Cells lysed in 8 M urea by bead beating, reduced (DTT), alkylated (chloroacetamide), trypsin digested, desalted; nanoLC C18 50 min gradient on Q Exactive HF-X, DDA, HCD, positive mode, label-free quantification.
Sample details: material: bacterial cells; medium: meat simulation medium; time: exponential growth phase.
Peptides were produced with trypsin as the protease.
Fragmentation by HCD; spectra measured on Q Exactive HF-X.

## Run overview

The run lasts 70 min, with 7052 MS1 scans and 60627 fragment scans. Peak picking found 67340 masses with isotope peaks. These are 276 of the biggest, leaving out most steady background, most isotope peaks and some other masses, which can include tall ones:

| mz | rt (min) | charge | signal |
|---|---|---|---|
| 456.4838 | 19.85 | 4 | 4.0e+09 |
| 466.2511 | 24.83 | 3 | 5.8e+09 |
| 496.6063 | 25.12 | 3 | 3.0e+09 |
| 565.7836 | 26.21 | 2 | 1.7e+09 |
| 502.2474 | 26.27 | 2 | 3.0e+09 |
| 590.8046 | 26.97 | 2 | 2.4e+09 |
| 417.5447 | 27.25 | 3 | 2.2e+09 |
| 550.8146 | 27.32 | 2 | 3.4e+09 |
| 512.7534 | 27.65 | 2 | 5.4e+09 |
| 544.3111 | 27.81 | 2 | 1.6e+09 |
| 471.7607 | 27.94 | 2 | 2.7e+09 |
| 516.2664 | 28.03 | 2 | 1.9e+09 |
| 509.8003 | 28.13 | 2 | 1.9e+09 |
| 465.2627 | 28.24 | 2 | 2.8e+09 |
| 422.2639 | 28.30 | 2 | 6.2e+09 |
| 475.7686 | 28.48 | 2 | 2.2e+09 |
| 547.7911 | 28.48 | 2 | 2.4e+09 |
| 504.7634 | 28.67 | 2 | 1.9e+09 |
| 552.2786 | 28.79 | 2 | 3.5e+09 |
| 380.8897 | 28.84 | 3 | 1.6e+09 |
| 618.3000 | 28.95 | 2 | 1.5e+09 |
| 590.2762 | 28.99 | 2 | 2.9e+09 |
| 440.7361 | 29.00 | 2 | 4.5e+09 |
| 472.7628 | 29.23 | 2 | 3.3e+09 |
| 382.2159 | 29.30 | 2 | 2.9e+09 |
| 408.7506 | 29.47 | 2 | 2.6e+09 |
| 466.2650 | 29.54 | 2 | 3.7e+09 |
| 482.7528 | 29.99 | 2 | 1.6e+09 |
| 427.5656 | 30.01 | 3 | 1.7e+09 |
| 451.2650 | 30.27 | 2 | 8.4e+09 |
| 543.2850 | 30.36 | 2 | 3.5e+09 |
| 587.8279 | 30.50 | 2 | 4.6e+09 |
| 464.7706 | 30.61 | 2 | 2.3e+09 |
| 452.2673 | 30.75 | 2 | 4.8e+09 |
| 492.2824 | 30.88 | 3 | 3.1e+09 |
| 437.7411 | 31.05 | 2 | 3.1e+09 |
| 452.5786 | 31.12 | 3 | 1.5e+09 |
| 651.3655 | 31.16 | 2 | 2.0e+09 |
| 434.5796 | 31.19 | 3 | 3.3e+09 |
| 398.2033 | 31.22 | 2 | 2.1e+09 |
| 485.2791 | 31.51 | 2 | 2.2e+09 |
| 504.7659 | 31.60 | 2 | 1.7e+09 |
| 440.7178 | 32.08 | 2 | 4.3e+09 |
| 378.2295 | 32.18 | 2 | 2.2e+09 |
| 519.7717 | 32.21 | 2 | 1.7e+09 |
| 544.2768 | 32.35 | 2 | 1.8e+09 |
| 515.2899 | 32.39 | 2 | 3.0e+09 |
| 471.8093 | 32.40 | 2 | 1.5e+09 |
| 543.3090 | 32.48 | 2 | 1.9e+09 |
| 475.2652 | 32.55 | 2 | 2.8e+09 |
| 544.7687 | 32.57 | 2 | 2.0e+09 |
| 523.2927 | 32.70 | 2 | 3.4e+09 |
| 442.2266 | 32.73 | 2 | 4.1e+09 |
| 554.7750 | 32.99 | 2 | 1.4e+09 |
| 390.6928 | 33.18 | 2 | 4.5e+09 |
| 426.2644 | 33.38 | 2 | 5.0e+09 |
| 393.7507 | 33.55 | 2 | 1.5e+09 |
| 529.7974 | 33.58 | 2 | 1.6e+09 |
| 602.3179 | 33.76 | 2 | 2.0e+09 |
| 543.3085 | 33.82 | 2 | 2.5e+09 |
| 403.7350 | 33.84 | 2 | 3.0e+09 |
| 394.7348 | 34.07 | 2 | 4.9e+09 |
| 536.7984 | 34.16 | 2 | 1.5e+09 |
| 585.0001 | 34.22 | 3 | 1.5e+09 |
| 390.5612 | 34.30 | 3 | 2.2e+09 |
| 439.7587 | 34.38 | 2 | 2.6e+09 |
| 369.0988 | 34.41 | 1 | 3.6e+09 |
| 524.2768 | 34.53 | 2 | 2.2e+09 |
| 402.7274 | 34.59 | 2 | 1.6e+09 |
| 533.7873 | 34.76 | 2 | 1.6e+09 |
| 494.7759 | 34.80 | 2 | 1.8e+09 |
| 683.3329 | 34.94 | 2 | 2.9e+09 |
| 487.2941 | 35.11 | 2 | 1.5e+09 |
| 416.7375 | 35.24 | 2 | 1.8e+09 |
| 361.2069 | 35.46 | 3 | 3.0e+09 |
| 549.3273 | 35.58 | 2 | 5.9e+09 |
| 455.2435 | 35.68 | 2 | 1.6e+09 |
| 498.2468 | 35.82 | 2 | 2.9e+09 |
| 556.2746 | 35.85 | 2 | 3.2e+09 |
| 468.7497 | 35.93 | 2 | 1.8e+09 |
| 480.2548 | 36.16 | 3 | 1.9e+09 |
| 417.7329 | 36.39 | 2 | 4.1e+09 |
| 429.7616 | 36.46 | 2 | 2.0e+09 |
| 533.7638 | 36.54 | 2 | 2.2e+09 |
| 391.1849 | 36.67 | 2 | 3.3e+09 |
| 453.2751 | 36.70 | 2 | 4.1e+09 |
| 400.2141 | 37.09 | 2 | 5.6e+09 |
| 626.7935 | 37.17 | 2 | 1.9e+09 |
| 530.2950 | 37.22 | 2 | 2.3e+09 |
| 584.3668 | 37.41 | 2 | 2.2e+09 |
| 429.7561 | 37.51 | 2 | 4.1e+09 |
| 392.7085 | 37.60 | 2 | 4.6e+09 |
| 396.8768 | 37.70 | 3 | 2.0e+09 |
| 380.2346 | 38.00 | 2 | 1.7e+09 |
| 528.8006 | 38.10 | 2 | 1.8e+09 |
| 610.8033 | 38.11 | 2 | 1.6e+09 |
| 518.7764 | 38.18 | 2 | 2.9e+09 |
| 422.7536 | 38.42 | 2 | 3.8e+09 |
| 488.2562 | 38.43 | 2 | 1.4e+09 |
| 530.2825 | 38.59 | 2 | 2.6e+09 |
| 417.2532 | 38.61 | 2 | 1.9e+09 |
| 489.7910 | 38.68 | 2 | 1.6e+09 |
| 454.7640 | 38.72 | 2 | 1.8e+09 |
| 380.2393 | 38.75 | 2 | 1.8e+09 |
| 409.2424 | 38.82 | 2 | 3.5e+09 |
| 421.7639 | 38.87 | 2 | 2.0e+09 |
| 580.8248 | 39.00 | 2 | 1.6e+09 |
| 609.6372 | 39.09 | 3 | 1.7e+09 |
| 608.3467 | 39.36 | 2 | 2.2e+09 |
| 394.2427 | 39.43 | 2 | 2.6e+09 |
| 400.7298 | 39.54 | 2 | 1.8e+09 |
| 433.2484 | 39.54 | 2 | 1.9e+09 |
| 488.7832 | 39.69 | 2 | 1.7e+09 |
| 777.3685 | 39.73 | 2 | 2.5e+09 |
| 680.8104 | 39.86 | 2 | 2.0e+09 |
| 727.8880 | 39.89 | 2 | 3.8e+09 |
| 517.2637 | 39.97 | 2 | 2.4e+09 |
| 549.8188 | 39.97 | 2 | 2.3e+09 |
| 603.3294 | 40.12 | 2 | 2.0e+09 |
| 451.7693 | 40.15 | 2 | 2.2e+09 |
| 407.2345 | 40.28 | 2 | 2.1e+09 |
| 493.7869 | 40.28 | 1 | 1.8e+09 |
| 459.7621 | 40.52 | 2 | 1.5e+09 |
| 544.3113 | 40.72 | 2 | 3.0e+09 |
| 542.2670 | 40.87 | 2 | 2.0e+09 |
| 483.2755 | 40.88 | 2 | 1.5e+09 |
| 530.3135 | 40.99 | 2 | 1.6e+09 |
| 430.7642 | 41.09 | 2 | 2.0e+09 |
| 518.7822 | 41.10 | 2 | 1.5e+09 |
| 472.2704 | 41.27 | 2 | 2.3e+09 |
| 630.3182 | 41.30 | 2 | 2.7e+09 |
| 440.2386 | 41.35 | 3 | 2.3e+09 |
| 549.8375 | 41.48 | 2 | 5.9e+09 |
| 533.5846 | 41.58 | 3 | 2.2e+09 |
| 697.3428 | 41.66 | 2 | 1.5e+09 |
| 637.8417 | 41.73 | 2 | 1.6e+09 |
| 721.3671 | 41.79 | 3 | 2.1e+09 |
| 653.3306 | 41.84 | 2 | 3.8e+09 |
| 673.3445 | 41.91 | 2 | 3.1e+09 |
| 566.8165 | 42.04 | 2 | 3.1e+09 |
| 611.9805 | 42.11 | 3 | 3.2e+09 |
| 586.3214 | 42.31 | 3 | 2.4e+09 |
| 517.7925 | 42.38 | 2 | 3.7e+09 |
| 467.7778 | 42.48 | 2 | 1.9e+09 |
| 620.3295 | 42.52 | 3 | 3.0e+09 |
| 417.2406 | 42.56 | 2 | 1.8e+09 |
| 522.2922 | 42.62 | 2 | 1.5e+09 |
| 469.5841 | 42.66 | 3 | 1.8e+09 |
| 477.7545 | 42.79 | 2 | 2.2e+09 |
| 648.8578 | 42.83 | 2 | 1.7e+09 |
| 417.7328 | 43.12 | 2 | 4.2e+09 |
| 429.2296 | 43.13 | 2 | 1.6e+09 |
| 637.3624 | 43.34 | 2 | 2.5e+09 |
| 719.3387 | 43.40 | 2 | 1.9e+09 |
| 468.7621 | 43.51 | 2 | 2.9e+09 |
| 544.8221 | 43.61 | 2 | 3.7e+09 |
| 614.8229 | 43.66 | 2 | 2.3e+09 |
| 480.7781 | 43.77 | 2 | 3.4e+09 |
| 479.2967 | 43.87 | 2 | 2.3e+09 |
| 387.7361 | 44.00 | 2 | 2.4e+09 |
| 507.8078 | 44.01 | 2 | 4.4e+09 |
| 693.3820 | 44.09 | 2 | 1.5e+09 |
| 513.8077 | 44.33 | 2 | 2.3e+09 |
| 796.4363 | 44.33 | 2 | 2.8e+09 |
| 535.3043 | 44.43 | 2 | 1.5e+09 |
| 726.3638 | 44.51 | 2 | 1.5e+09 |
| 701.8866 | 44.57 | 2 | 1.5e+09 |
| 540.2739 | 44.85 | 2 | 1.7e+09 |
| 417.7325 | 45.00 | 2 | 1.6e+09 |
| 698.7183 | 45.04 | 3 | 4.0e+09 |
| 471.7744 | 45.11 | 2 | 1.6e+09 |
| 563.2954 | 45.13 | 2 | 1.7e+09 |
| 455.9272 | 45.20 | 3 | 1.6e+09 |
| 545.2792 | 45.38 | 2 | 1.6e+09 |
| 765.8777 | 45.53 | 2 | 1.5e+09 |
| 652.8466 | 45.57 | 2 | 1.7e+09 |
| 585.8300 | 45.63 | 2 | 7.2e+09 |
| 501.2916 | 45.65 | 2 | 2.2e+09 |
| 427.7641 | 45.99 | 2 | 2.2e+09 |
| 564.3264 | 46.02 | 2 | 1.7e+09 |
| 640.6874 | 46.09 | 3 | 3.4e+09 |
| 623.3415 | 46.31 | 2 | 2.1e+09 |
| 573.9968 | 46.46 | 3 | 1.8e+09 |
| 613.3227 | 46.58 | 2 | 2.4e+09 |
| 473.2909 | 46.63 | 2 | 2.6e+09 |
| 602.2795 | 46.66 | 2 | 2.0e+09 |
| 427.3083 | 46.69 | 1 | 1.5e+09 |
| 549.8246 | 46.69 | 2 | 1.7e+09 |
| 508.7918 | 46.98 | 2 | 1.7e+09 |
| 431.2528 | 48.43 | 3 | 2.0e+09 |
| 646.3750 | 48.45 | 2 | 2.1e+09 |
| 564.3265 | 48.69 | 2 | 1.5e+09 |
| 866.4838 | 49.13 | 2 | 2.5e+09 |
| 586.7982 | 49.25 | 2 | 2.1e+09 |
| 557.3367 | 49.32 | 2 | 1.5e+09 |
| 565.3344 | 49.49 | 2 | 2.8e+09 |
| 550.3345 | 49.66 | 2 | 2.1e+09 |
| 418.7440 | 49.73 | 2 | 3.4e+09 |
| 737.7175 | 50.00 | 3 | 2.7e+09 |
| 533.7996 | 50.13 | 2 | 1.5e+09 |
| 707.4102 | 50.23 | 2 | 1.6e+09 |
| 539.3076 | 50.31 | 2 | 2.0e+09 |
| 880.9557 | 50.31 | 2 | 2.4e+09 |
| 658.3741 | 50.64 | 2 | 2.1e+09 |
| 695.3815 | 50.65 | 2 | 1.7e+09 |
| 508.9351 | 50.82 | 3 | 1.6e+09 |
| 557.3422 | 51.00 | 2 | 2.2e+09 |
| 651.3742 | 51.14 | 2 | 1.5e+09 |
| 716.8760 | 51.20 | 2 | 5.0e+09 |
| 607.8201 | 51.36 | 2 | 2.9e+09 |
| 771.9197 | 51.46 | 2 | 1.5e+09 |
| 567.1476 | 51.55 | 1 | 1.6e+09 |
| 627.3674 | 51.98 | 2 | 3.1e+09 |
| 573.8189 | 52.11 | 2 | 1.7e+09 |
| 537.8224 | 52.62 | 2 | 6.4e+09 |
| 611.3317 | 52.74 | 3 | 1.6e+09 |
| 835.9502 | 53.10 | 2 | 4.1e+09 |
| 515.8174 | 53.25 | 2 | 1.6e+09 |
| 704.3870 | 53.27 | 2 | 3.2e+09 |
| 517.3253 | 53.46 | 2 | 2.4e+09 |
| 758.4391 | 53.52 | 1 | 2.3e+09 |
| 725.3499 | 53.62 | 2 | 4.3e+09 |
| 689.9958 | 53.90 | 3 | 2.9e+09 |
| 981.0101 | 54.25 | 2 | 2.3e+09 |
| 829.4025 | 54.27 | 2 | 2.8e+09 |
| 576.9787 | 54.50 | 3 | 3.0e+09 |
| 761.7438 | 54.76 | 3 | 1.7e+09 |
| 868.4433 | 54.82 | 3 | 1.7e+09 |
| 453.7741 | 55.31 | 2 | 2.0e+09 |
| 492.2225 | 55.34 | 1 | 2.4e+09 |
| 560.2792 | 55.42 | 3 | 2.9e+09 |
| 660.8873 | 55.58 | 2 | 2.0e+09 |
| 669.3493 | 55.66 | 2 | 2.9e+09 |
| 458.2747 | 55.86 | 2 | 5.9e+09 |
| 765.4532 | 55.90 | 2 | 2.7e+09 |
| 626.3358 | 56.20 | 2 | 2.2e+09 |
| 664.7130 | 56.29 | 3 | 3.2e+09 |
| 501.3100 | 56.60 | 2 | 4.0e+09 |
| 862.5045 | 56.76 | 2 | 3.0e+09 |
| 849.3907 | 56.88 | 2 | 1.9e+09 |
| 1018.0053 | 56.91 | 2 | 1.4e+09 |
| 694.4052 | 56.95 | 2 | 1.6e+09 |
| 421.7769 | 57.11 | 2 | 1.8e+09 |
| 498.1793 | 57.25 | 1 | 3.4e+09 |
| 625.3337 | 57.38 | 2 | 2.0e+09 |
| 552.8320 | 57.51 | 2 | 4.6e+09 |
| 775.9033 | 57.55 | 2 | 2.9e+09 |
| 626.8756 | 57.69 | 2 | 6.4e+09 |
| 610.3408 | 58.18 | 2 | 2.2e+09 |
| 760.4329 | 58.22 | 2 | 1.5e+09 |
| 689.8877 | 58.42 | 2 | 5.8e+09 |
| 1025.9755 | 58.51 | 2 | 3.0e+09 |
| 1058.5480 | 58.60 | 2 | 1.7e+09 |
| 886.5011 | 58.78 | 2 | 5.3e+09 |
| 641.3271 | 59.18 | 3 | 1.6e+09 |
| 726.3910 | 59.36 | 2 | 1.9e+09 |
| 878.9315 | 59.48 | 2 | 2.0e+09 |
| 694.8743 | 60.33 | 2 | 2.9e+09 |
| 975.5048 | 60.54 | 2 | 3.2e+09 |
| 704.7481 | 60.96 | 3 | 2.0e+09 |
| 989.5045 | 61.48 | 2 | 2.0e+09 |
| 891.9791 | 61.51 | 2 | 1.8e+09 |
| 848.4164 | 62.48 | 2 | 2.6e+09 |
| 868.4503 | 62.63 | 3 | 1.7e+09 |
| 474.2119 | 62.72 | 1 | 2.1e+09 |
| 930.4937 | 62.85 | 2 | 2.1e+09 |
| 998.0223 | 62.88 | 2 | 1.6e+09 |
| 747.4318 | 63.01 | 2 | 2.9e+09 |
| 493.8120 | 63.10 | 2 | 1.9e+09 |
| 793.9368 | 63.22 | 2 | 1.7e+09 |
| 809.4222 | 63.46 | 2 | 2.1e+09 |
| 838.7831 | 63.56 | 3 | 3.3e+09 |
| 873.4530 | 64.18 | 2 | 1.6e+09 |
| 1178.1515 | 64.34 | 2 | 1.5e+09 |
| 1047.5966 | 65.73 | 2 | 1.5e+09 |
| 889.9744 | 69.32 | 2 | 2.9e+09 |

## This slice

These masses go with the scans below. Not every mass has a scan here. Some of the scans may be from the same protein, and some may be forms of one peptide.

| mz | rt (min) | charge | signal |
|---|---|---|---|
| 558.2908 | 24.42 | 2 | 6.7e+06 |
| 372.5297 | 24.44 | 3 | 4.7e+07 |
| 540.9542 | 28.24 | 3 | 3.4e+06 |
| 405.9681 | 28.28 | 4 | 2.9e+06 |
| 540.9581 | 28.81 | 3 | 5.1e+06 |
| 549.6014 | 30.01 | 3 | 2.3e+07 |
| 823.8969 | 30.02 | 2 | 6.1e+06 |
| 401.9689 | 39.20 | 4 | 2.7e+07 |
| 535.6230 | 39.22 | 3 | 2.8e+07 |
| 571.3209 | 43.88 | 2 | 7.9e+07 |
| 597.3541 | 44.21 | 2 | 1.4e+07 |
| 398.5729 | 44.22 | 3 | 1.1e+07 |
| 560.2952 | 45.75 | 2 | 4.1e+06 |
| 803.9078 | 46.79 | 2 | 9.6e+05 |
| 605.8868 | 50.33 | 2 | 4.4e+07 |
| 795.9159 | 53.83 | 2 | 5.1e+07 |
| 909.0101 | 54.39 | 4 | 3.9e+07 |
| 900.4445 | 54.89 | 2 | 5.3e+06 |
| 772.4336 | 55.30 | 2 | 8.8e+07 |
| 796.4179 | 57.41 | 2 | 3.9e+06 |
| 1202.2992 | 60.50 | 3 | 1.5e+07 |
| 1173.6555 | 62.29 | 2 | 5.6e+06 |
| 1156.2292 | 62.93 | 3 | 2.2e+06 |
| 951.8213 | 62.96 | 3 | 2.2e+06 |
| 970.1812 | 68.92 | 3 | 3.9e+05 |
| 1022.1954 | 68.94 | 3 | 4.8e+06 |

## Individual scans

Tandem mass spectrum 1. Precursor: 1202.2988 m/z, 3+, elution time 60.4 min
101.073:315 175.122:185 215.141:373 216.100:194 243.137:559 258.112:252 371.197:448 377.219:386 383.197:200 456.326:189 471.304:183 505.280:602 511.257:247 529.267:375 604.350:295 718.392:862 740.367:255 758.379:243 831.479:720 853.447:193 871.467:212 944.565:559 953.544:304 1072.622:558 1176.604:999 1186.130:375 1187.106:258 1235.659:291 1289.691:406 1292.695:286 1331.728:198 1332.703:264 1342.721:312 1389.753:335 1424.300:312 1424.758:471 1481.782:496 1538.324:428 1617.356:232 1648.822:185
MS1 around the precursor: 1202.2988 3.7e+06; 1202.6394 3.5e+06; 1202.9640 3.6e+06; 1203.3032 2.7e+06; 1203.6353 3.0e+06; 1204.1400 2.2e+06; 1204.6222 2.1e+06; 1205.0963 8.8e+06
Shortlist:
  IEQSALDYTIVRPNELIDDNTMQLLNVQTTR selected as M+1, firm, 99%
From: NAD(P)H-binding protein (KII88_02290, A0AB35FXS1)
Fragment ions:
  718.392 y6
  831.479 y7
  505.280 y4
  243.137 b2
  944.565 y8
  1072.622 y9
  1481.782 y25^2
  371.197 b3
  1538.324 y26^2
  377.219 y3
  529.267 b5
  1186.130 y20^2
  215.141 a2
  1389.753 b12
  101.073 Imm-Q
  1342.721 y23^2
  604.350 y5
  1235.659 y21^2
  258.112 int. EQ
  511.257 b5-H2O
  1617.356 y28^2
  216.100 int. QS
  1648.822 y14
  175.122 y1

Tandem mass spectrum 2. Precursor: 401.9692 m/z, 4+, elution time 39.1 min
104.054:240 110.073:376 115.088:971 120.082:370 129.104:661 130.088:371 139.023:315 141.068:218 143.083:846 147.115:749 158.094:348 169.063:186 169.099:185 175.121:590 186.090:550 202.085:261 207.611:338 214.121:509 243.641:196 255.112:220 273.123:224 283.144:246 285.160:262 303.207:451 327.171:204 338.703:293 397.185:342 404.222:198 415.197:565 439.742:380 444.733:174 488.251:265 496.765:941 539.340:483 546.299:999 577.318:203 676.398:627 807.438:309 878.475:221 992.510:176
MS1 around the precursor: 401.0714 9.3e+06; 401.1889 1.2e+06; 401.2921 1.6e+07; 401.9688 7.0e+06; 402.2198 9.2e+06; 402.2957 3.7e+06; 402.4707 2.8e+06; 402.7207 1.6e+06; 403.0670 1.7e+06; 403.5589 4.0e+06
Shortlist:
  AAANSVVNAMHHVGVK, firm, 99%
From: a variant or close relative of NAD(P)H-binding protein (KII88_02290, A0AB35FXS1)
Fragment ions:
  546.299 y10^2
  115.088 a2
  496.765 y9^2
  143.083 b2
  147.115 y1
  129.104 y1-H2O
  676.398 y6
  415.197 b5
  186.090 int. AN
  214.121 b3
  539.340 y5
  303.207 y3
  439.742 y8^2
  110.073 Imm-H
  130.088 y1-NH3
  158.094 int. AN-CO
  397.185 b5-H2O
  807.438 y7
  338.703 y6^2
  488.251 y9-NH3^2
  285.160 int. VNA
  202.085 int. NS
  104.054 Imm-M
  273.123 int. ANS
  878.475 y8
  255.112 int. ANS-H2O
  404.222 y7^2

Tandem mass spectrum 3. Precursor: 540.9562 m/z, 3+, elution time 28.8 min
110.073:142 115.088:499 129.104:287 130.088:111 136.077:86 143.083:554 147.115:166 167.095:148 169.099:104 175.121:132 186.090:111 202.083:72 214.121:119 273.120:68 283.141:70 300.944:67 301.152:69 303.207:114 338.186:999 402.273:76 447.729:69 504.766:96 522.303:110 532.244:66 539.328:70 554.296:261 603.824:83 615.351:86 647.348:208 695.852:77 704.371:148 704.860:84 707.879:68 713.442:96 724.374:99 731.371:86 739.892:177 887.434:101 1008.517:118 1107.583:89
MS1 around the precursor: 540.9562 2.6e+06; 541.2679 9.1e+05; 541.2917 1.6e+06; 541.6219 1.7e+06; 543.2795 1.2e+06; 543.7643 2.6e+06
Compared with scan 2, the neutral mass is about 16.00 Da heavier. Shared peaks include scan 2's b2, b3, y1, y3 and y5. Shifted by that mass, divided by the ion's charge: that scan's y9^2 to 504.766, y10^2 to 554.296.
Shortlist:
  AAANSVVNAM[Oxidation]HHVGVK, firm, 99%
From: a variant or close relative of NAD(P)H-binding protein (KII88_02290, A0AB35FXS1)
Fragment ions:
  143.083 b2
  115.088 a2
  129.104 y1-H2O
  554.296 y10^2
  647.348 y12^2
  739.892 y14^2
  147.115 y1
  704.371 y13^2
  110.073 Imm-H
  214.121 b3
  1008.517 y9
  303.207 y3
  186.090 int. AN
  130.088 y1-NH3
  522.303 y5-NH3
  504.766 y9^2
  1107.583 y10
  615.351 y12-CH4SO^2
  731.371 y14-NH3^2
  603.824 y11^2
  695.852 y13-NH3^2
  402.273 y4
  202.083 int. NS
  539.328 y5
  301.152 int. NSV
  273.120 int. ANS

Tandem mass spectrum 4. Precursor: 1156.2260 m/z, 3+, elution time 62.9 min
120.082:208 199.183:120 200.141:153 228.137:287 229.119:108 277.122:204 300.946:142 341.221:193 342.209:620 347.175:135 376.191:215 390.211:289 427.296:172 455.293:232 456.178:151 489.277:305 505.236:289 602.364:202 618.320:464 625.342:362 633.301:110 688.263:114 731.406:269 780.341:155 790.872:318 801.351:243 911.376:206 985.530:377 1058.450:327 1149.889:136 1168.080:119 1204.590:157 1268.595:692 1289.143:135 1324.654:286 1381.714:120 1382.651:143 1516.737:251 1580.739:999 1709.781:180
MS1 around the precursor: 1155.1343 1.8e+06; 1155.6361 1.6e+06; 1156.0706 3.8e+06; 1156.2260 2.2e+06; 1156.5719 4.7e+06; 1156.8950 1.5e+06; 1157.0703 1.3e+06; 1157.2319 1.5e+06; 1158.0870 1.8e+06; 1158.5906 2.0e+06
Shortlist:
  QAFEDNIANQTTEQVEEHLDGMIVQPFAYK selected as M+1, speculative, 35%
  QAFEDN[Deamidated]IANQTTEQVEEHLDGMIVQPFAYK, speculative, 25%
From: Uncharacterized protein (KII88_07890, A0AB35G0X0), if the peptide is right
Fragment ions under the best match:
  625.342 y5
  1324.654 y23^2
  801.351 b7-NH3
  120.082 Imm-F
  1149.889 parent-H2O^3
  347.175 b3
  1289.143 y22^2
  1168.080 y20^2
  688.263 b6-NH3

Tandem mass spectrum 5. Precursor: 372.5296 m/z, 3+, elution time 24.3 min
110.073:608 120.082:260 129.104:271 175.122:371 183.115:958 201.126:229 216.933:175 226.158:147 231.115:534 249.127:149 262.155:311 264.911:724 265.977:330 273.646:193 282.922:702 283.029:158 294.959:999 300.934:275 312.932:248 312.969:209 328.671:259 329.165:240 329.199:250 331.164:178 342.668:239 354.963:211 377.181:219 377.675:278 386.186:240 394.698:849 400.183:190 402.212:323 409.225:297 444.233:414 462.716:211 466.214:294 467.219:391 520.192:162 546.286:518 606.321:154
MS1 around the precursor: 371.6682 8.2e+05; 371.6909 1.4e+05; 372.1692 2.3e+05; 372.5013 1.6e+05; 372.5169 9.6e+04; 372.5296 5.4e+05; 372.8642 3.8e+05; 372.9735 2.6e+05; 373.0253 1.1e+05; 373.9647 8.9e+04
Shortlist:
  EVVNQHAYR, firm, 99%
From: ABC transporter permease (KIJ07_01290, A0ABS7V286)
Fragment ions:
  394.698 y6^2
  110.073 Imm-H
  546.286 y4
  444.233 y7^2
  175.122 y1
  409.225 y3
  386.186 y6-NH3^2
  329.165 y5-NH3^2
  201.126 a2
  462.716 b8-NH3^2
  273.646 y4^2

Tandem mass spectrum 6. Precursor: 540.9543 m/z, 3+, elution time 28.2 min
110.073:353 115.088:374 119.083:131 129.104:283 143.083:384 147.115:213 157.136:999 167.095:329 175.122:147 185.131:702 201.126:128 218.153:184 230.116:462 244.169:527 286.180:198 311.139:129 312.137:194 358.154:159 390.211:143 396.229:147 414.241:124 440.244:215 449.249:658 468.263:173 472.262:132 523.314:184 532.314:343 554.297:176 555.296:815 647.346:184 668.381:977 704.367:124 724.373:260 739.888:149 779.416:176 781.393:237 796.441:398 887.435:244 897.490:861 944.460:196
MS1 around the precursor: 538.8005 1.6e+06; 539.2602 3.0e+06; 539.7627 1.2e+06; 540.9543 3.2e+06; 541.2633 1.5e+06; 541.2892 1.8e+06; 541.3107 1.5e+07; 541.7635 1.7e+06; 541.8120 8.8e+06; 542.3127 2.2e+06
The same precursor as scan 3. The peaks in common include that scan's b2, y1, y10^2, y12^2, y13^2 and y14^2.
Shortlist:
  AAANSVVNAM[Oxidation]HHVGVK, good, 90%
From: a variant or close relative of NAD(P)H-binding protein (KII88_02290, A0AB35FXS1)
Fragment ions:
  143.083 b2
  115.088 a2
  110.073 Imm-H
  129.104 y1-H2O
  781.393 b9-NH3
  147.115 y1
  286.180 y3-NH3
  647.346 y12^2
  554.297 y10^2
  739.888 y14^2
  311.139 b4-NH3
  704.367 y13^2
Another precursor seems to contribute: ALTQLSSHPK, 2+, precursor 541.31. Ions: b2 185.131, y2 244.169, b4 414.241, y4 468.263, y5 555.296, y6 668.381, y7 796.441, y8 897.490

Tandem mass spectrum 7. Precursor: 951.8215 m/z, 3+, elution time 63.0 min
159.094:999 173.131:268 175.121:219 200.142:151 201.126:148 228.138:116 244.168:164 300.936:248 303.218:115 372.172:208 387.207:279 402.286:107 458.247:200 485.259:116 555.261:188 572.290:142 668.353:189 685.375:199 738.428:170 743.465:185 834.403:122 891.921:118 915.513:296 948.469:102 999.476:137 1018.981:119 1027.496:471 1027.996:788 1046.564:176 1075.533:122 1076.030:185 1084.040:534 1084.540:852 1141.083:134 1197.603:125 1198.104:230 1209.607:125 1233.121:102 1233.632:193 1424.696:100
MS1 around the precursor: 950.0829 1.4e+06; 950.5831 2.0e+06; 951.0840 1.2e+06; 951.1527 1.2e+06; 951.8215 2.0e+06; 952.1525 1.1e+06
Shortlist:
  SLWANILGTIDNENTYMGDQAAAVKR selected as M+2, firm, 99%
From: NAD(P)H-binding protein (KII88_02290, A0AB35FXS1)
Fragment ions:
  159.094 Imm-W
  1084.540 y20^2 isotope
  1027.996 y19^2 isotope
  1084.040 y20^2
  1027.496 y19^2
  915.513 y9
  387.207 b3
  173.131 a2
  1198.104 y22^2 isotope
  175.121 y1
  372.172 int. WAN
  458.247 b4
  685.375 b6
  1233.632 y23^2 isotope
  668.353 b6-NH3
  555.261 b5-NH3
  743.465 y7
  1076.030 y20-NH3^2 isotope
  1046.564 y10
  200.142 int. NI-CO
  201.126 b2
  572.290 b5
  1209.607 y11
  1197.603 y22^2
  834.403 y15^2
  1075.533 y20-NH3^2
  1018.981 y19-NH3^2
  891.921 y16^2
  228.138 int. NI
  485.259 int. LWAN
  303.218 y2
  402.286 y3
  1233.121 y23^2
  948.469 y17^2

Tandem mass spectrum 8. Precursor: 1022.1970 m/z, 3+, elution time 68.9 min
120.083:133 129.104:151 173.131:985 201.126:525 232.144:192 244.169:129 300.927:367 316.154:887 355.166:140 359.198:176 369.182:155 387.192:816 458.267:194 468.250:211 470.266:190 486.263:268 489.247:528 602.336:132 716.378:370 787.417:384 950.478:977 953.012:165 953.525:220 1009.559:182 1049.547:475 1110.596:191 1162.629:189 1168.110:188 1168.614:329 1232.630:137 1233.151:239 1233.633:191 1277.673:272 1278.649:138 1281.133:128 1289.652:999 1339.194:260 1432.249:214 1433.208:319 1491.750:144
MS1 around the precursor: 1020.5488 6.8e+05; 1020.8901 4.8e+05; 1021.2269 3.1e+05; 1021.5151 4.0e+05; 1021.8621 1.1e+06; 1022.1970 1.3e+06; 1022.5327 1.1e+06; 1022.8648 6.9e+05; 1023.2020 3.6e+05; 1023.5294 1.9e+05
Shortlist:
  SLDAVNEDAMITALKDVDIVYANIGAEGR selected as M+1, firm, 99%
From: NAD(P)H-binding protein (KII88_02290, A0AB35FXS1)
Fragment ions:
  1289.652 y24^2
  173.131 a2
  950.478 y9
  316.154 b3
  387.192 b4
  489.247 y5
  201.126 b2
  1049.547 y10
  787.417 y8
  716.378 y7
  1168.614 y22^2 isotope
  1277.673 y12
  486.263 b5
  1339.194 y25^2
  1432.249 y27^2
  468.250 b5-H2O
  458.267 a5
  232.144 y2
  1110.596 y21^2
  1162.629 y11
  1168.110 y22^2
  1009.559 y19^2
  359.198 a4
  953.012 y18^2
  369.182 b4-H2O
  1491.750 y14
  1232.630 y23^2
  602.336 y6
  1281.133 y24-NH3^2

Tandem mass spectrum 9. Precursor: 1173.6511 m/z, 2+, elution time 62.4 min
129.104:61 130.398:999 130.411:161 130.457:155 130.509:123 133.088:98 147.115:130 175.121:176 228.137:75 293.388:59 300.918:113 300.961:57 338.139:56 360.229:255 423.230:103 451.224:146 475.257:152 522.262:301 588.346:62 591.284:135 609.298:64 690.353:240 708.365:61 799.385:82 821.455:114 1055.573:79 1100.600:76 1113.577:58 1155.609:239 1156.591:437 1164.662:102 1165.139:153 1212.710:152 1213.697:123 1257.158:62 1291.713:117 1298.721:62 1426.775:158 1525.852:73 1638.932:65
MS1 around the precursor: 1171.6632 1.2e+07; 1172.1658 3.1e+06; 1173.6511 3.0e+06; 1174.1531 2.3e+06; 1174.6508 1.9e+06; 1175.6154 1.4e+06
Shortlist:
  [Gln->pyro-Glu]-QPEIASVIVGASRPEQLIDNVK, firm, 99%
From: Aldo/keto reductase (KIJ07_03315, A0ABS7V260)
Fragment ions:
  522.262 b5
  360.229 y3
  690.353 b7-H2O
  1426.775 y13
  1165.139 parent-NH3^2
  475.257 y4
  451.224 b4
  591.284 b6-H2O
  147.115 y1
  1291.713 b13
  821.455 b8
  423.230 a4
  1100.600 b21^2
  228.137 int. VGA
  1525.852 y14
  1638.932 y15
  609.298 b6
  1298.721 y11
  588.346 y5
  708.365 b7
  129.104 y1-H2O
  338.139 b3

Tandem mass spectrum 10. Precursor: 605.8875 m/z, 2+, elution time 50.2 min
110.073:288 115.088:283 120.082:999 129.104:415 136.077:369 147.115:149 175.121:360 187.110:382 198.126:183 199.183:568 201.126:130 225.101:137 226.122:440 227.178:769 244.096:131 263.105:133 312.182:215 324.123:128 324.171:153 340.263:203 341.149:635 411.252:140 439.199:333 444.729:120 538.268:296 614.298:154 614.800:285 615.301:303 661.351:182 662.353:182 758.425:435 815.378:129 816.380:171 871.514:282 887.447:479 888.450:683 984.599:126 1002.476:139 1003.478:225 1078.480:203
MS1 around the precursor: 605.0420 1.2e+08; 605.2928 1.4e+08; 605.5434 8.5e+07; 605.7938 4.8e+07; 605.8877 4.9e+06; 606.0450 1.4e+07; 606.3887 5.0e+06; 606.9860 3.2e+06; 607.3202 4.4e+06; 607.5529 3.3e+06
Shortlist:
  LLILGANGQIAK, good, 90%
From: NAD(P)H-binding protein (KII88_02290, A0AB35FXS1)
Fragment ions:
  227.178 b2
  199.183 a2
  758.425 y8
  129.104 y1-H2O
  871.514 y9
  340.263 b3
  147.115 y1
  201.126 y2-NH3
  984.599 y10
Another precursor seems to contribute: DVSHVYNFDIPQDPESYVHR, 4+, precursor 605.04. Ions: y1 175.121, y2 312.182, y3 411.252, b4 439.199, b5 538.268, y5 661.351, b7 815.378, y7 887.447, y8 1002.476

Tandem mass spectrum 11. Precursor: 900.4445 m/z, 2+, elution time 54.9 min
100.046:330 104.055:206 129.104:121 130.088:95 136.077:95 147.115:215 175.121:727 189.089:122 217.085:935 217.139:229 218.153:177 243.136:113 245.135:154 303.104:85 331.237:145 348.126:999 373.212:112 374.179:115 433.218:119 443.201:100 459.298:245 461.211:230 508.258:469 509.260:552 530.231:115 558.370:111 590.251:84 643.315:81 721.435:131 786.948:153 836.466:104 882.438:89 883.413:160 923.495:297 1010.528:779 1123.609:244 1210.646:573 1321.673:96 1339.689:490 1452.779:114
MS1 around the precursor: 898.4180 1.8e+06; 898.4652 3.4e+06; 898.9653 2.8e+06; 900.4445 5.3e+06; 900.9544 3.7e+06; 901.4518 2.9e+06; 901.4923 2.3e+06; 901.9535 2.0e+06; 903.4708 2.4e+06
Shortlist:
  SEMIESLSSDYVQLAK, good, 90%
From: ABC transporter permease (KIJ07_01290, A0ABS7V286)
Fragment ions:
  348.126 b3
  217.085 b2
  1010.528 y9
  1210.646 y11
  1339.689 y12
  923.495 y8
  459.298 y4
  1123.609 y10
  461.211 b4
  217.139 int. MI-CO
  147.115 y1
  104.055 Imm-M
  218.153 y2
  245.135 int. MI
  331.237 y3
  721.435 y6
  189.089 a2
  129.104 y1-H2O
  433.218 a4
  374.179 int. EMI
  1452.779 y13
  243.136 int. IE
  558.370 y5
  836.466 y7
  443.201 b4-H2O
  1321.673 y12-H2O
  130.088 y1-NH3
  136.077 Imm-Y
  590.251 b5

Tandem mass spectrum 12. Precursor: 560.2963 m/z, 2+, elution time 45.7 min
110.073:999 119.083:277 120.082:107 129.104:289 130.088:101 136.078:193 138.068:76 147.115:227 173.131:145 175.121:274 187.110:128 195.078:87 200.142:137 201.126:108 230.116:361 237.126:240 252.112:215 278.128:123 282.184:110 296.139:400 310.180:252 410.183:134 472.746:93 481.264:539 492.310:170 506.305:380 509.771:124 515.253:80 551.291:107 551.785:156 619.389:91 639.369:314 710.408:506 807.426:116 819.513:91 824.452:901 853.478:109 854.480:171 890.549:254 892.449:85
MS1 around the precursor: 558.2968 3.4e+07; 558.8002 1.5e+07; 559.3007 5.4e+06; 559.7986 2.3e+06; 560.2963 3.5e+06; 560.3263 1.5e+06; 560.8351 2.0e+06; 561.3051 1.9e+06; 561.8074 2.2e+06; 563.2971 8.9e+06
Shortlist: unidentified

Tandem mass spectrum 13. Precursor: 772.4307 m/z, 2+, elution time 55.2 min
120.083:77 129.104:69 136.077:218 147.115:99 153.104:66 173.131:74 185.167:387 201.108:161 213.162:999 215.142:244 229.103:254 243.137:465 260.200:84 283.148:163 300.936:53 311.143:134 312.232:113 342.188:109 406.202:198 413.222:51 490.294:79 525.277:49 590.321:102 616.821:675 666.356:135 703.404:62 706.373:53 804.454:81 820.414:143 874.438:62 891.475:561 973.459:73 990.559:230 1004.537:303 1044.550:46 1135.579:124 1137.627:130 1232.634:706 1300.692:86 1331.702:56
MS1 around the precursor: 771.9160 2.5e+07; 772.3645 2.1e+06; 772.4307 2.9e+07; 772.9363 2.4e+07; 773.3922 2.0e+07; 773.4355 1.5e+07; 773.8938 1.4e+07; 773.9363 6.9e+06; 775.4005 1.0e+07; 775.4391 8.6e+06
Shortlist:
  LVVPMLANTDTEIK, firm, 99%
From: NAD(P)H-binding protein (KII88_02290, A0AB35FXS1)
Fragment ions:
  213.162 b2
  1232.634 y11
  616.821 y11^2
  243.137 int. EI
  185.167 a2
  1004.537 y9
  229.103 int. PM
  215.142 int. EI-CO
  201.108 int. PM-CO
  820.414 y7
  666.356 y12^2
  1135.579 y10
  312.232 b3
  342.188 int. PML
  147.115 y1
  260.200 y2
  490.294 y4
  129.104 y1-H2O
  1331.702 y12
  706.373 y6

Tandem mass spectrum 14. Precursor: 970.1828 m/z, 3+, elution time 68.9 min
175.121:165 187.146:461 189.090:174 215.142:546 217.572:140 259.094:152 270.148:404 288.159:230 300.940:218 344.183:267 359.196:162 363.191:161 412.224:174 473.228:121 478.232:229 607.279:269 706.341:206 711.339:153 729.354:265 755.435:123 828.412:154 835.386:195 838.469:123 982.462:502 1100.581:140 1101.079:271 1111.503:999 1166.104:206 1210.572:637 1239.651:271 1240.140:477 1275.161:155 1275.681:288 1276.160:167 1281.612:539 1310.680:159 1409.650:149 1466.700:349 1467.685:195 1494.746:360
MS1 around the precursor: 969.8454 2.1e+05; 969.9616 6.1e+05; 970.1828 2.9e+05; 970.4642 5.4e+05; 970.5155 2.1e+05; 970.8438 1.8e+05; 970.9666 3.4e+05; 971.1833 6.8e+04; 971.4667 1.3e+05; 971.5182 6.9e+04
Shortlist:
  TSVAAFMTQIILHPESYIGDSVAISEK selected as M+1, good, 90%
From: NAD(P)H-binding protein (KII88_02290, A0AB35FXS1)
Fragment ions:
  270.148 b3-H2O
  1494.746 y14
  1101.079 y20^2 isotope
  1239.651 y22^2
  288.159 b3
  1166.104 y21^2
  189.090 b2
  412.224 b5-H2O
  359.196 b4
  363.191 y3
  1310.680 y24^2
  1275.161 y23^2
  1100.581 y20^2

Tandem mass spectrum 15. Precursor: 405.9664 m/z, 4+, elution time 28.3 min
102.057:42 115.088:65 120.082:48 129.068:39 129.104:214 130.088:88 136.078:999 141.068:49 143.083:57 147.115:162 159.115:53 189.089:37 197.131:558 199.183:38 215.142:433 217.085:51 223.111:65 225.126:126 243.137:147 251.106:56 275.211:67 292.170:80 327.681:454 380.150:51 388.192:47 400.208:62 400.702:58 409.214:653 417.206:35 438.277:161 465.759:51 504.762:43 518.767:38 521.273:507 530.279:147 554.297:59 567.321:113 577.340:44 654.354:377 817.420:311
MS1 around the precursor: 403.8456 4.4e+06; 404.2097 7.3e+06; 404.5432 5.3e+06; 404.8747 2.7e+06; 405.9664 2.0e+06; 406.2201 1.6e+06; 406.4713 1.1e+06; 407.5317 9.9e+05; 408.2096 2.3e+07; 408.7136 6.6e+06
The same neutral mass as scan 6, at another charge and at about the same time. Shared peaks include that scan's b2, y1 and y10^2.
Shortlist:
  AAANSVVNAM[Oxidation]HHVGVK, good, 90%
From: a variant or close relative of NAD(P)H-binding protein (KII88_02290, A0AB35FXS1)
Fragment ions:
  147.115 y1
  130.088 y1-NH3
  115.088 a2
  554.297 y10^2
  143.083 b2
  504.762 y9^2

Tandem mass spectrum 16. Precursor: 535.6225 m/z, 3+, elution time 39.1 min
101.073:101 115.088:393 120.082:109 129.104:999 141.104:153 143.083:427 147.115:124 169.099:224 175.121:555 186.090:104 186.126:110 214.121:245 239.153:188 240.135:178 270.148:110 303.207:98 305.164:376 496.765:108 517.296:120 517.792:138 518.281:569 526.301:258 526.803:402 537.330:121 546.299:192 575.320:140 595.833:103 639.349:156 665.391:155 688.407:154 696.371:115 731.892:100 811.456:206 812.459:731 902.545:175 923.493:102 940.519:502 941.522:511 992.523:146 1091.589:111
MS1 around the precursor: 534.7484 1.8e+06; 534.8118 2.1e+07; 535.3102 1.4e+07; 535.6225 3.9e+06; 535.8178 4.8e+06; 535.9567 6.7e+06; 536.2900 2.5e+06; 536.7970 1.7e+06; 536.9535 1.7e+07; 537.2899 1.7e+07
The same neutral mass as scan 2, at another charge and at about the same time. Recurring here: scan 2's b2, b3, y1, y3, y9^2 and y10^2.
Shortlist:
  AAANSVVNAMHHVGVK, firm, 99%
From: a variant or close relative of NAD(P)H-binding protein (KII88_02290, A0AB35FXS1)
Fragment ions:
  129.104 y1-H2O
  143.083 b2
  115.088 a2
  214.121 b3
  546.299 y10^2
  639.349 y12^2
  992.523 y9
  147.115 y1
  696.371 y13^2
  1091.589 y10
  186.126 a3
  496.765 y9^2
  595.833 y11^2
  731.892 y14^2
  303.207 y3

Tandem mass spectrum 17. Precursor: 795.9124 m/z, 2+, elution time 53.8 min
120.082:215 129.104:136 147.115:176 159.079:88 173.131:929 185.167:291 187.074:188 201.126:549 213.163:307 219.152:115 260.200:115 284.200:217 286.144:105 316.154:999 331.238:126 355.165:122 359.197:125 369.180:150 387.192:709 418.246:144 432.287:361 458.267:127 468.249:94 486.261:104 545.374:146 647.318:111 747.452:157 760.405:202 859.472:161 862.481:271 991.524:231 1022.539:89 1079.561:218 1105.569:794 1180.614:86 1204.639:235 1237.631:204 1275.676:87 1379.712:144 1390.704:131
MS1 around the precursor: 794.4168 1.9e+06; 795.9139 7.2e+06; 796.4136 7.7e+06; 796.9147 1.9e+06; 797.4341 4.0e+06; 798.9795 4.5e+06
Shortlist:
  SLDAVNEDAMITALK, firm, 99%
From: NAD(P)H-binding protein (KII88_02290, A0AB35FXS1)
Fragment ions:
  316.154 b3
  173.131 a2
  1105.569 y10
  387.192 b4
  201.126 b2
  432.287 y4
  862.481 y8
  1204.639 y11
  991.524 y9
  187.074 int. DA
  147.115 y1
  747.452 y7
  369.180 b4-H2O
  545.374 y5
  129.104 y1-H2O
  1390.704 y13
  458.267 a5
  331.238 y3
  359.197 a4
  260.200 y2
  286.144 int. DAV
  486.261 b5
  468.249 b5-H2O
  159.079 int. DA-CO
  1275.676 y12
Another precursor seems to contribute: IVAAGTGYVLNDGSVR, 2+, precursor 796.43. Ions: b2 213.163, b3 284.200, y4 418.246, y6 647.318, y7 760.405, y8 859.472, y9 1022.539, y10 1079.561, y11 1180.614, y12 1237.631, y14 1379.712

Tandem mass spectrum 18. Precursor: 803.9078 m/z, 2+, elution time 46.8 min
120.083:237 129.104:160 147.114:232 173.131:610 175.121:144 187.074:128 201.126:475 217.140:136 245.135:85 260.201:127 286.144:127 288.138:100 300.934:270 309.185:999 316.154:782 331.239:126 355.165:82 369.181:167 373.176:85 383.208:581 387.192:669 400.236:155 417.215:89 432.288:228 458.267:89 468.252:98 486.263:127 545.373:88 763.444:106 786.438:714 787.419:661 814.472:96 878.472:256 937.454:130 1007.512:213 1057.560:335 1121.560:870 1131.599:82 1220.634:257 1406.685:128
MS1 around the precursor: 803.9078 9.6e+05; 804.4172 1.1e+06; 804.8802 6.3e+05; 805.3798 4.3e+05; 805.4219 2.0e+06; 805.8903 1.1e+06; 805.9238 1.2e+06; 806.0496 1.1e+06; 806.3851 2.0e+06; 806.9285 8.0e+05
Against scan 17, this peptide measures about 15.99 Da heavier. Recurring here: scan 17's b3, b4, b5, y1, y2, y3, y4 and y5. Shifted by that mass: scan 17's y7 to 763.444, y8 to 878.472, y9 to 1007.512, y10 to 1121.560, y11 to 1220.634.
Shortlist:
  SLDAVNEDAM[Oxidation]ITALK, good, 90%
From: NAD(P)H-binding protein (KII88_02290, A0AB35FXS1)
Fragment ions:
  1121.560 y10
  316.154 b3
  387.192 b4
  173.131 a2
  201.126 b2
  1057.560 y10-CH4SO
  1220.634 y11
  878.472 y8
  147.114 y1
  432.288 y4
  1007.512 y9
  369.181 b4-H2O
  129.104 y1-H2O
  1406.685 y13
  187.074 int. DA
  286.144 int. DAV
  486.263 b5
  260.201 y2
  331.239 y3
  763.444 y7
  468.252 b5-H2O
  814.472 y8-CH4SO
  458.267 a5
  545.373 y5

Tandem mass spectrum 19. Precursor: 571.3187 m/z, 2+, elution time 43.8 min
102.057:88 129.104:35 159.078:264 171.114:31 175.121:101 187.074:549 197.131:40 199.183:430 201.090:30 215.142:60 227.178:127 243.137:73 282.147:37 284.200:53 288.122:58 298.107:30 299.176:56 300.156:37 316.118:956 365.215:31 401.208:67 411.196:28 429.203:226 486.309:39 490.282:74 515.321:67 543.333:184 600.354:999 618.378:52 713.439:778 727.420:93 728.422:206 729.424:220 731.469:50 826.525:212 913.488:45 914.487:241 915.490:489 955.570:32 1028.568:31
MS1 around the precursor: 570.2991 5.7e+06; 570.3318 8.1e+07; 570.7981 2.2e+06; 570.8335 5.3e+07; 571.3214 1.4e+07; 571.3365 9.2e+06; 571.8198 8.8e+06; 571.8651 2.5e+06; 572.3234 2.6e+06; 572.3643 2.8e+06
Shortlist:
  DAEIIGGPITR, good, 90%
From: NAD(P)H-binding protein (KII88_02290, A0AB35FXS1)
Fragment ions:
  600.354 y6
  316.118 b3
  713.439 y7
  187.074 b2
  199.183 int. II-CO
  159.078 a2
  429.203 b4
  826.525 y8
  543.333 y5
  227.178 int. II
  175.121 y1
  102.057 Imm-E
  243.137 int. EI
  401.208 a4
  215.142 int. IT
  288.122 a3
  284.200 int. IIG
  197.131 int. IT-H2O
  486.309 y4
  955.570 y9
  171.114 int. IG
  298.107 b3-H2O
  201.090 int. AE
  411.196 b4-H2O

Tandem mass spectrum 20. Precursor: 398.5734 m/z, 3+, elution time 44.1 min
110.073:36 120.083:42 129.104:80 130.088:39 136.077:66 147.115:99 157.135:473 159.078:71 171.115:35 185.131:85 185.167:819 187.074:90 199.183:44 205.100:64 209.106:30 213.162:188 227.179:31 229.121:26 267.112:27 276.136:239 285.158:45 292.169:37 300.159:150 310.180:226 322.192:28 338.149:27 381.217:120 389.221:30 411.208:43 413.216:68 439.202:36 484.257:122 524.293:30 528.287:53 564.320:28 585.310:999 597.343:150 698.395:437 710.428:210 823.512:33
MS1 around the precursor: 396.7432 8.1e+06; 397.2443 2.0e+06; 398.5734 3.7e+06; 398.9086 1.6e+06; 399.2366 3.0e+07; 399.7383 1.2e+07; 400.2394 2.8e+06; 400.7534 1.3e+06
Shortlist:
  AIDAILIAHEK, firm, 99%
From: Aldo/keto reductase (KIJ07_03315, A0ABS7V260)
Fragment ions:
  157.135 a2
  710.428 y6
  300.159 b3
  597.343 y5
  484.257 y4
  147.115 y1
  185.131 b2
  129.104 y1-H2O
  413.216 y3
  130.088 y1-NH3
  110.073 Imm-H
  823.512 y7
  322.192 int. IAH
  338.149 int. AHE
Another precursor seems to contribute: VLGFAYK, 2+, precursor 399.24. Ions: b2 213.162, y2 310.180, y3 381.217, y4 528.287, y5 585.310, y6 698.395

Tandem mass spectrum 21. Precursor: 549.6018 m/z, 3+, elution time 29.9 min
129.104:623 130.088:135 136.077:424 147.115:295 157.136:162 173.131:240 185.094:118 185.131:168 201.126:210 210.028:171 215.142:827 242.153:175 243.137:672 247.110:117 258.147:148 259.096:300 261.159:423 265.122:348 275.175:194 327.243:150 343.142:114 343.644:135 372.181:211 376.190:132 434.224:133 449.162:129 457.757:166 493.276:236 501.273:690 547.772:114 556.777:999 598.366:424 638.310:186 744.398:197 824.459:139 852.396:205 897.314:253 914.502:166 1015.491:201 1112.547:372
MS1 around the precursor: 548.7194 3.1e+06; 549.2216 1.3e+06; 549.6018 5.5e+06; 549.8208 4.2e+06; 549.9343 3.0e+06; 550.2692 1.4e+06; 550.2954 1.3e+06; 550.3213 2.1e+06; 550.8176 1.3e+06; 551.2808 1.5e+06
Shortlist:
  IEEYPSTSNHIDNK, firm, 99%
From: Uncharacterized protein (KII88_07890, A0AB35G0X0)
Fragment ions:
  556.777 y10^2
  215.142 a2
  243.137 b2
  129.104 y1-H2O
  136.077 Imm-Y
  261.159 y2
  1112.547 y10
  259.096 int. EE
  147.115 y1
  372.181 b3
  1015.491 y9
  638.310 y11^2
  130.088 y1-NH3
  376.190 y3
  185.094 int. PS
  547.772 y10-H2O^2
Another precursor seems to contribute: LAGIKDPEQK, 2+, precursor 549.82. Ions: b2 185.131, b3 242.153, y2 275.175, y4 501.273, b6 598.366, y6 744.398, b8 824.459, y8 914.502

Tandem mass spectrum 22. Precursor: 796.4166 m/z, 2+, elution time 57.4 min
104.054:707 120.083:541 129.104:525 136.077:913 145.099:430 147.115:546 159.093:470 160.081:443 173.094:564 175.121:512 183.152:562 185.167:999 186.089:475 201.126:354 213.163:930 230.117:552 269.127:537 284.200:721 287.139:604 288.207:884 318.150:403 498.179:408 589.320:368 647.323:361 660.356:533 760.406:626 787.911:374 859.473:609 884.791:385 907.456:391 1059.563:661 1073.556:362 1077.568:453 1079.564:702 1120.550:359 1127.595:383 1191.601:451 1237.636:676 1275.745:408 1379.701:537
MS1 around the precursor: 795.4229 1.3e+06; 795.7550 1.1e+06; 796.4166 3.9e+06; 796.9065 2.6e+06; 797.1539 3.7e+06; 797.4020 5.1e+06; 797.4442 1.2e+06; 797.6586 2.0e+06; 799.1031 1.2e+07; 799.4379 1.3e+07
Shortlist:
  GQTLAEM[Oxidation]ALAWDLR selected as M+1, firm, 99%
From: Aldo/keto reductase (KIJ07_03315, A0ABS7V260)
Fragment ions:
  288.207 y2
  104.054 Imm-M
  287.139 b3
  269.127 b3-H2O
  660.356 y5
  175.121 y1
  186.089 b2
  159.093 Imm-W
  1191.601 y10
  1127.595 y10-CH4SO
  589.320 y4
  1120.550 y9

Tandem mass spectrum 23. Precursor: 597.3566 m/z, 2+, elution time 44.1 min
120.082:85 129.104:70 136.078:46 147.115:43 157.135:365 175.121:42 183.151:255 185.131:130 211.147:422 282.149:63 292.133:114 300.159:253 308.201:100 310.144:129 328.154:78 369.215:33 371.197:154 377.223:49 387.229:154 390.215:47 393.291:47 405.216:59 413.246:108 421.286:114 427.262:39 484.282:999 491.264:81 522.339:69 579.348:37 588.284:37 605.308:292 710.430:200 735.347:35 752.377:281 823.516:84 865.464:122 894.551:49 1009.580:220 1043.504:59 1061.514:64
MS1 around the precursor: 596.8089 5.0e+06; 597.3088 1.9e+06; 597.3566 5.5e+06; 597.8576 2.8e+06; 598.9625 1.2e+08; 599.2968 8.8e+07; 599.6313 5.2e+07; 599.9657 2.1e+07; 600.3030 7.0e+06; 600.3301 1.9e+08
The same neutral mass as scan 20, in a different charge state and at about the same time. Recurring here: that scan's b2, b3, y1, y6 and y7.
Shortlist:
  AIDAILIAHEK, firm, 99%
From: Aldo/keto reductase (KIJ07_03315, A0ABS7V260)
Fragment ions:
  484.282 b5
  157.135 a2
  300.159 b3
  1009.580 y9
  710.430 y6
  371.197 b4
  185.131 b2
  413.246 int. IDAI
  823.516 y7
  129.104 y1-H2O
  282.149 b3-H2O
  894.551 y8
  147.115 y1

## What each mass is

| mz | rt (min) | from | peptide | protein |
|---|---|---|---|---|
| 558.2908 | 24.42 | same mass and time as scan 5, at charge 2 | EVVNQHAYR | ABC transporter permease (A0ABS7V286) |
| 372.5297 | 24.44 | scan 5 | EVVNQHAYR | ABC transporter permease (A0ABS7V286) |
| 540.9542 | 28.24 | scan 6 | AAANSVVNAM[Oxidation]HHVGVK | a variant or close relative of NAD(P)H-binding protein (A0AB35FXS1) |
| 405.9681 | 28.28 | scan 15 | AAANSVVNAM[Oxidation]HHVGVK | a variant or close relative of NAD(P)H-binding protein (A0AB35FXS1) |
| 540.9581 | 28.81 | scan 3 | AAANSVVNAM[Oxidation]HHVGVK | a variant or close relative of NAD(P)H-binding protein (A0AB35FXS1) |
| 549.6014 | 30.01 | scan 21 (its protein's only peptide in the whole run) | IEEYPSTSNHIDNK | Uncharacterized protein (A0AB35G0X0) (rests on one peptide) |
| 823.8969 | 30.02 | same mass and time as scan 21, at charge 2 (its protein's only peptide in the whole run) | IEEYPSTSNHIDNK | Uncharacterized protein (A0AB35G0X0) (rests on one peptide) |
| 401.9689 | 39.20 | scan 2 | AAANSVVNAMHHVGVK | a variant or close relative of NAD(P)H-binding protein (A0AB35FXS1) |
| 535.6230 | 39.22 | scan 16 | AAANSVVNAMHHVGVK | a variant or close relative of NAD(P)H-binding protein (A0AB35FXS1) |
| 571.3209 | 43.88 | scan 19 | DAEIIGGPITR | NAD(P)H-binding protein (A0AB35FXS1) |
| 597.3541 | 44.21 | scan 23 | AIDAILIAHEK | Aldo/keto reductase (A0ABS7V260) |
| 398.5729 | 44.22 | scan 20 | AIDAILIAHEK | Aldo/keto reductase (A0ABS7V260) |
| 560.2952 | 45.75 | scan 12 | unknown | - |
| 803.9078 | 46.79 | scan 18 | SLDAVNEDAM[Oxidation]ITALK | NAD(P)H-binding protein (A0AB35FXS1) |
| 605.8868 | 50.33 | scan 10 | LLILGANGQIAK | NAD(P)H-binding protein (A0AB35FXS1) |
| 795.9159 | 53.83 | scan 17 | SLDAVNEDAMITALK | NAD(P)H-binding protein (A0AB35FXS1) |
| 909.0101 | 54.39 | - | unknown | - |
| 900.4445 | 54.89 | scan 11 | SEMIESLSSDYVQLAK | ABC transporter permease (A0ABS7V286) |
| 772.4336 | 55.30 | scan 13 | LVVPMLANTDTEIK | NAD(P)H-binding protein (A0AB35FXS1) |
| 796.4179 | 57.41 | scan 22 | GQTLAEM[Oxidation]ALAWDLR selected as M+1 | Aldo/keto reductase (A0ABS7V260) |
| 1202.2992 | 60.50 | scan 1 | IEQSALDYTIVRPNELIDDNTMQLLNVQTTR selected as M+1 | NAD(P)H-binding protein (A0AB35FXS1) |
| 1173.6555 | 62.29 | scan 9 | [Gln->pyro-Glu]-QPEIASVIVGASRPEQLIDNVK | Aldo/keto reductase (A0ABS7V260) |
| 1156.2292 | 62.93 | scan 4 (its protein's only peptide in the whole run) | QAFEDNIANQTTEQVEEHLDGMIVQPFAYK selected as M+1 (only a guess) | Uncharacterized protein (A0AB35G0X0), if the peptide is right (rests on one peptide) |
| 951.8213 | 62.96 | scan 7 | SLWANILGTIDNENTYMGDQAAAVKR selected as M+2 | NAD(P)H-binding protein (A0AB35FXS1) |
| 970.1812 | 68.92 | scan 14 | TSVAAFMTQIILHPESYIGDSVAISEK selected as M+1 | NAD(P)H-binding protein (A0AB35FXS1) |
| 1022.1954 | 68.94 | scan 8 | SLDAVNEDAMITALKDVDIVYANIGAEGR selected as M+1 | NAD(P)H-binding protein (A0AB35FXS1) |

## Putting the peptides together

- Scans 1, 2, 3, 6, 7, 8, 10, 13, 14, 15, 16, 17, 18 and 19: 9 peptides of NAD(P)H-binding protein (KII88_02290, A0AB35FXS1) or of its close relatives.
- Scans 5 and 11: 2 peptides of ABC transporter permease (KIJ07_01290, A0ABS7V286). These scans cover residues 193-208 and 216-224 of its 305 residues.
- Scans 9, 20, 22 and 23: 3 peptides of Aldo/keto reductase (KIJ07_03315, A0ABS7V260). These scans cover residues 273-308 and 322-332 of its 334 residues.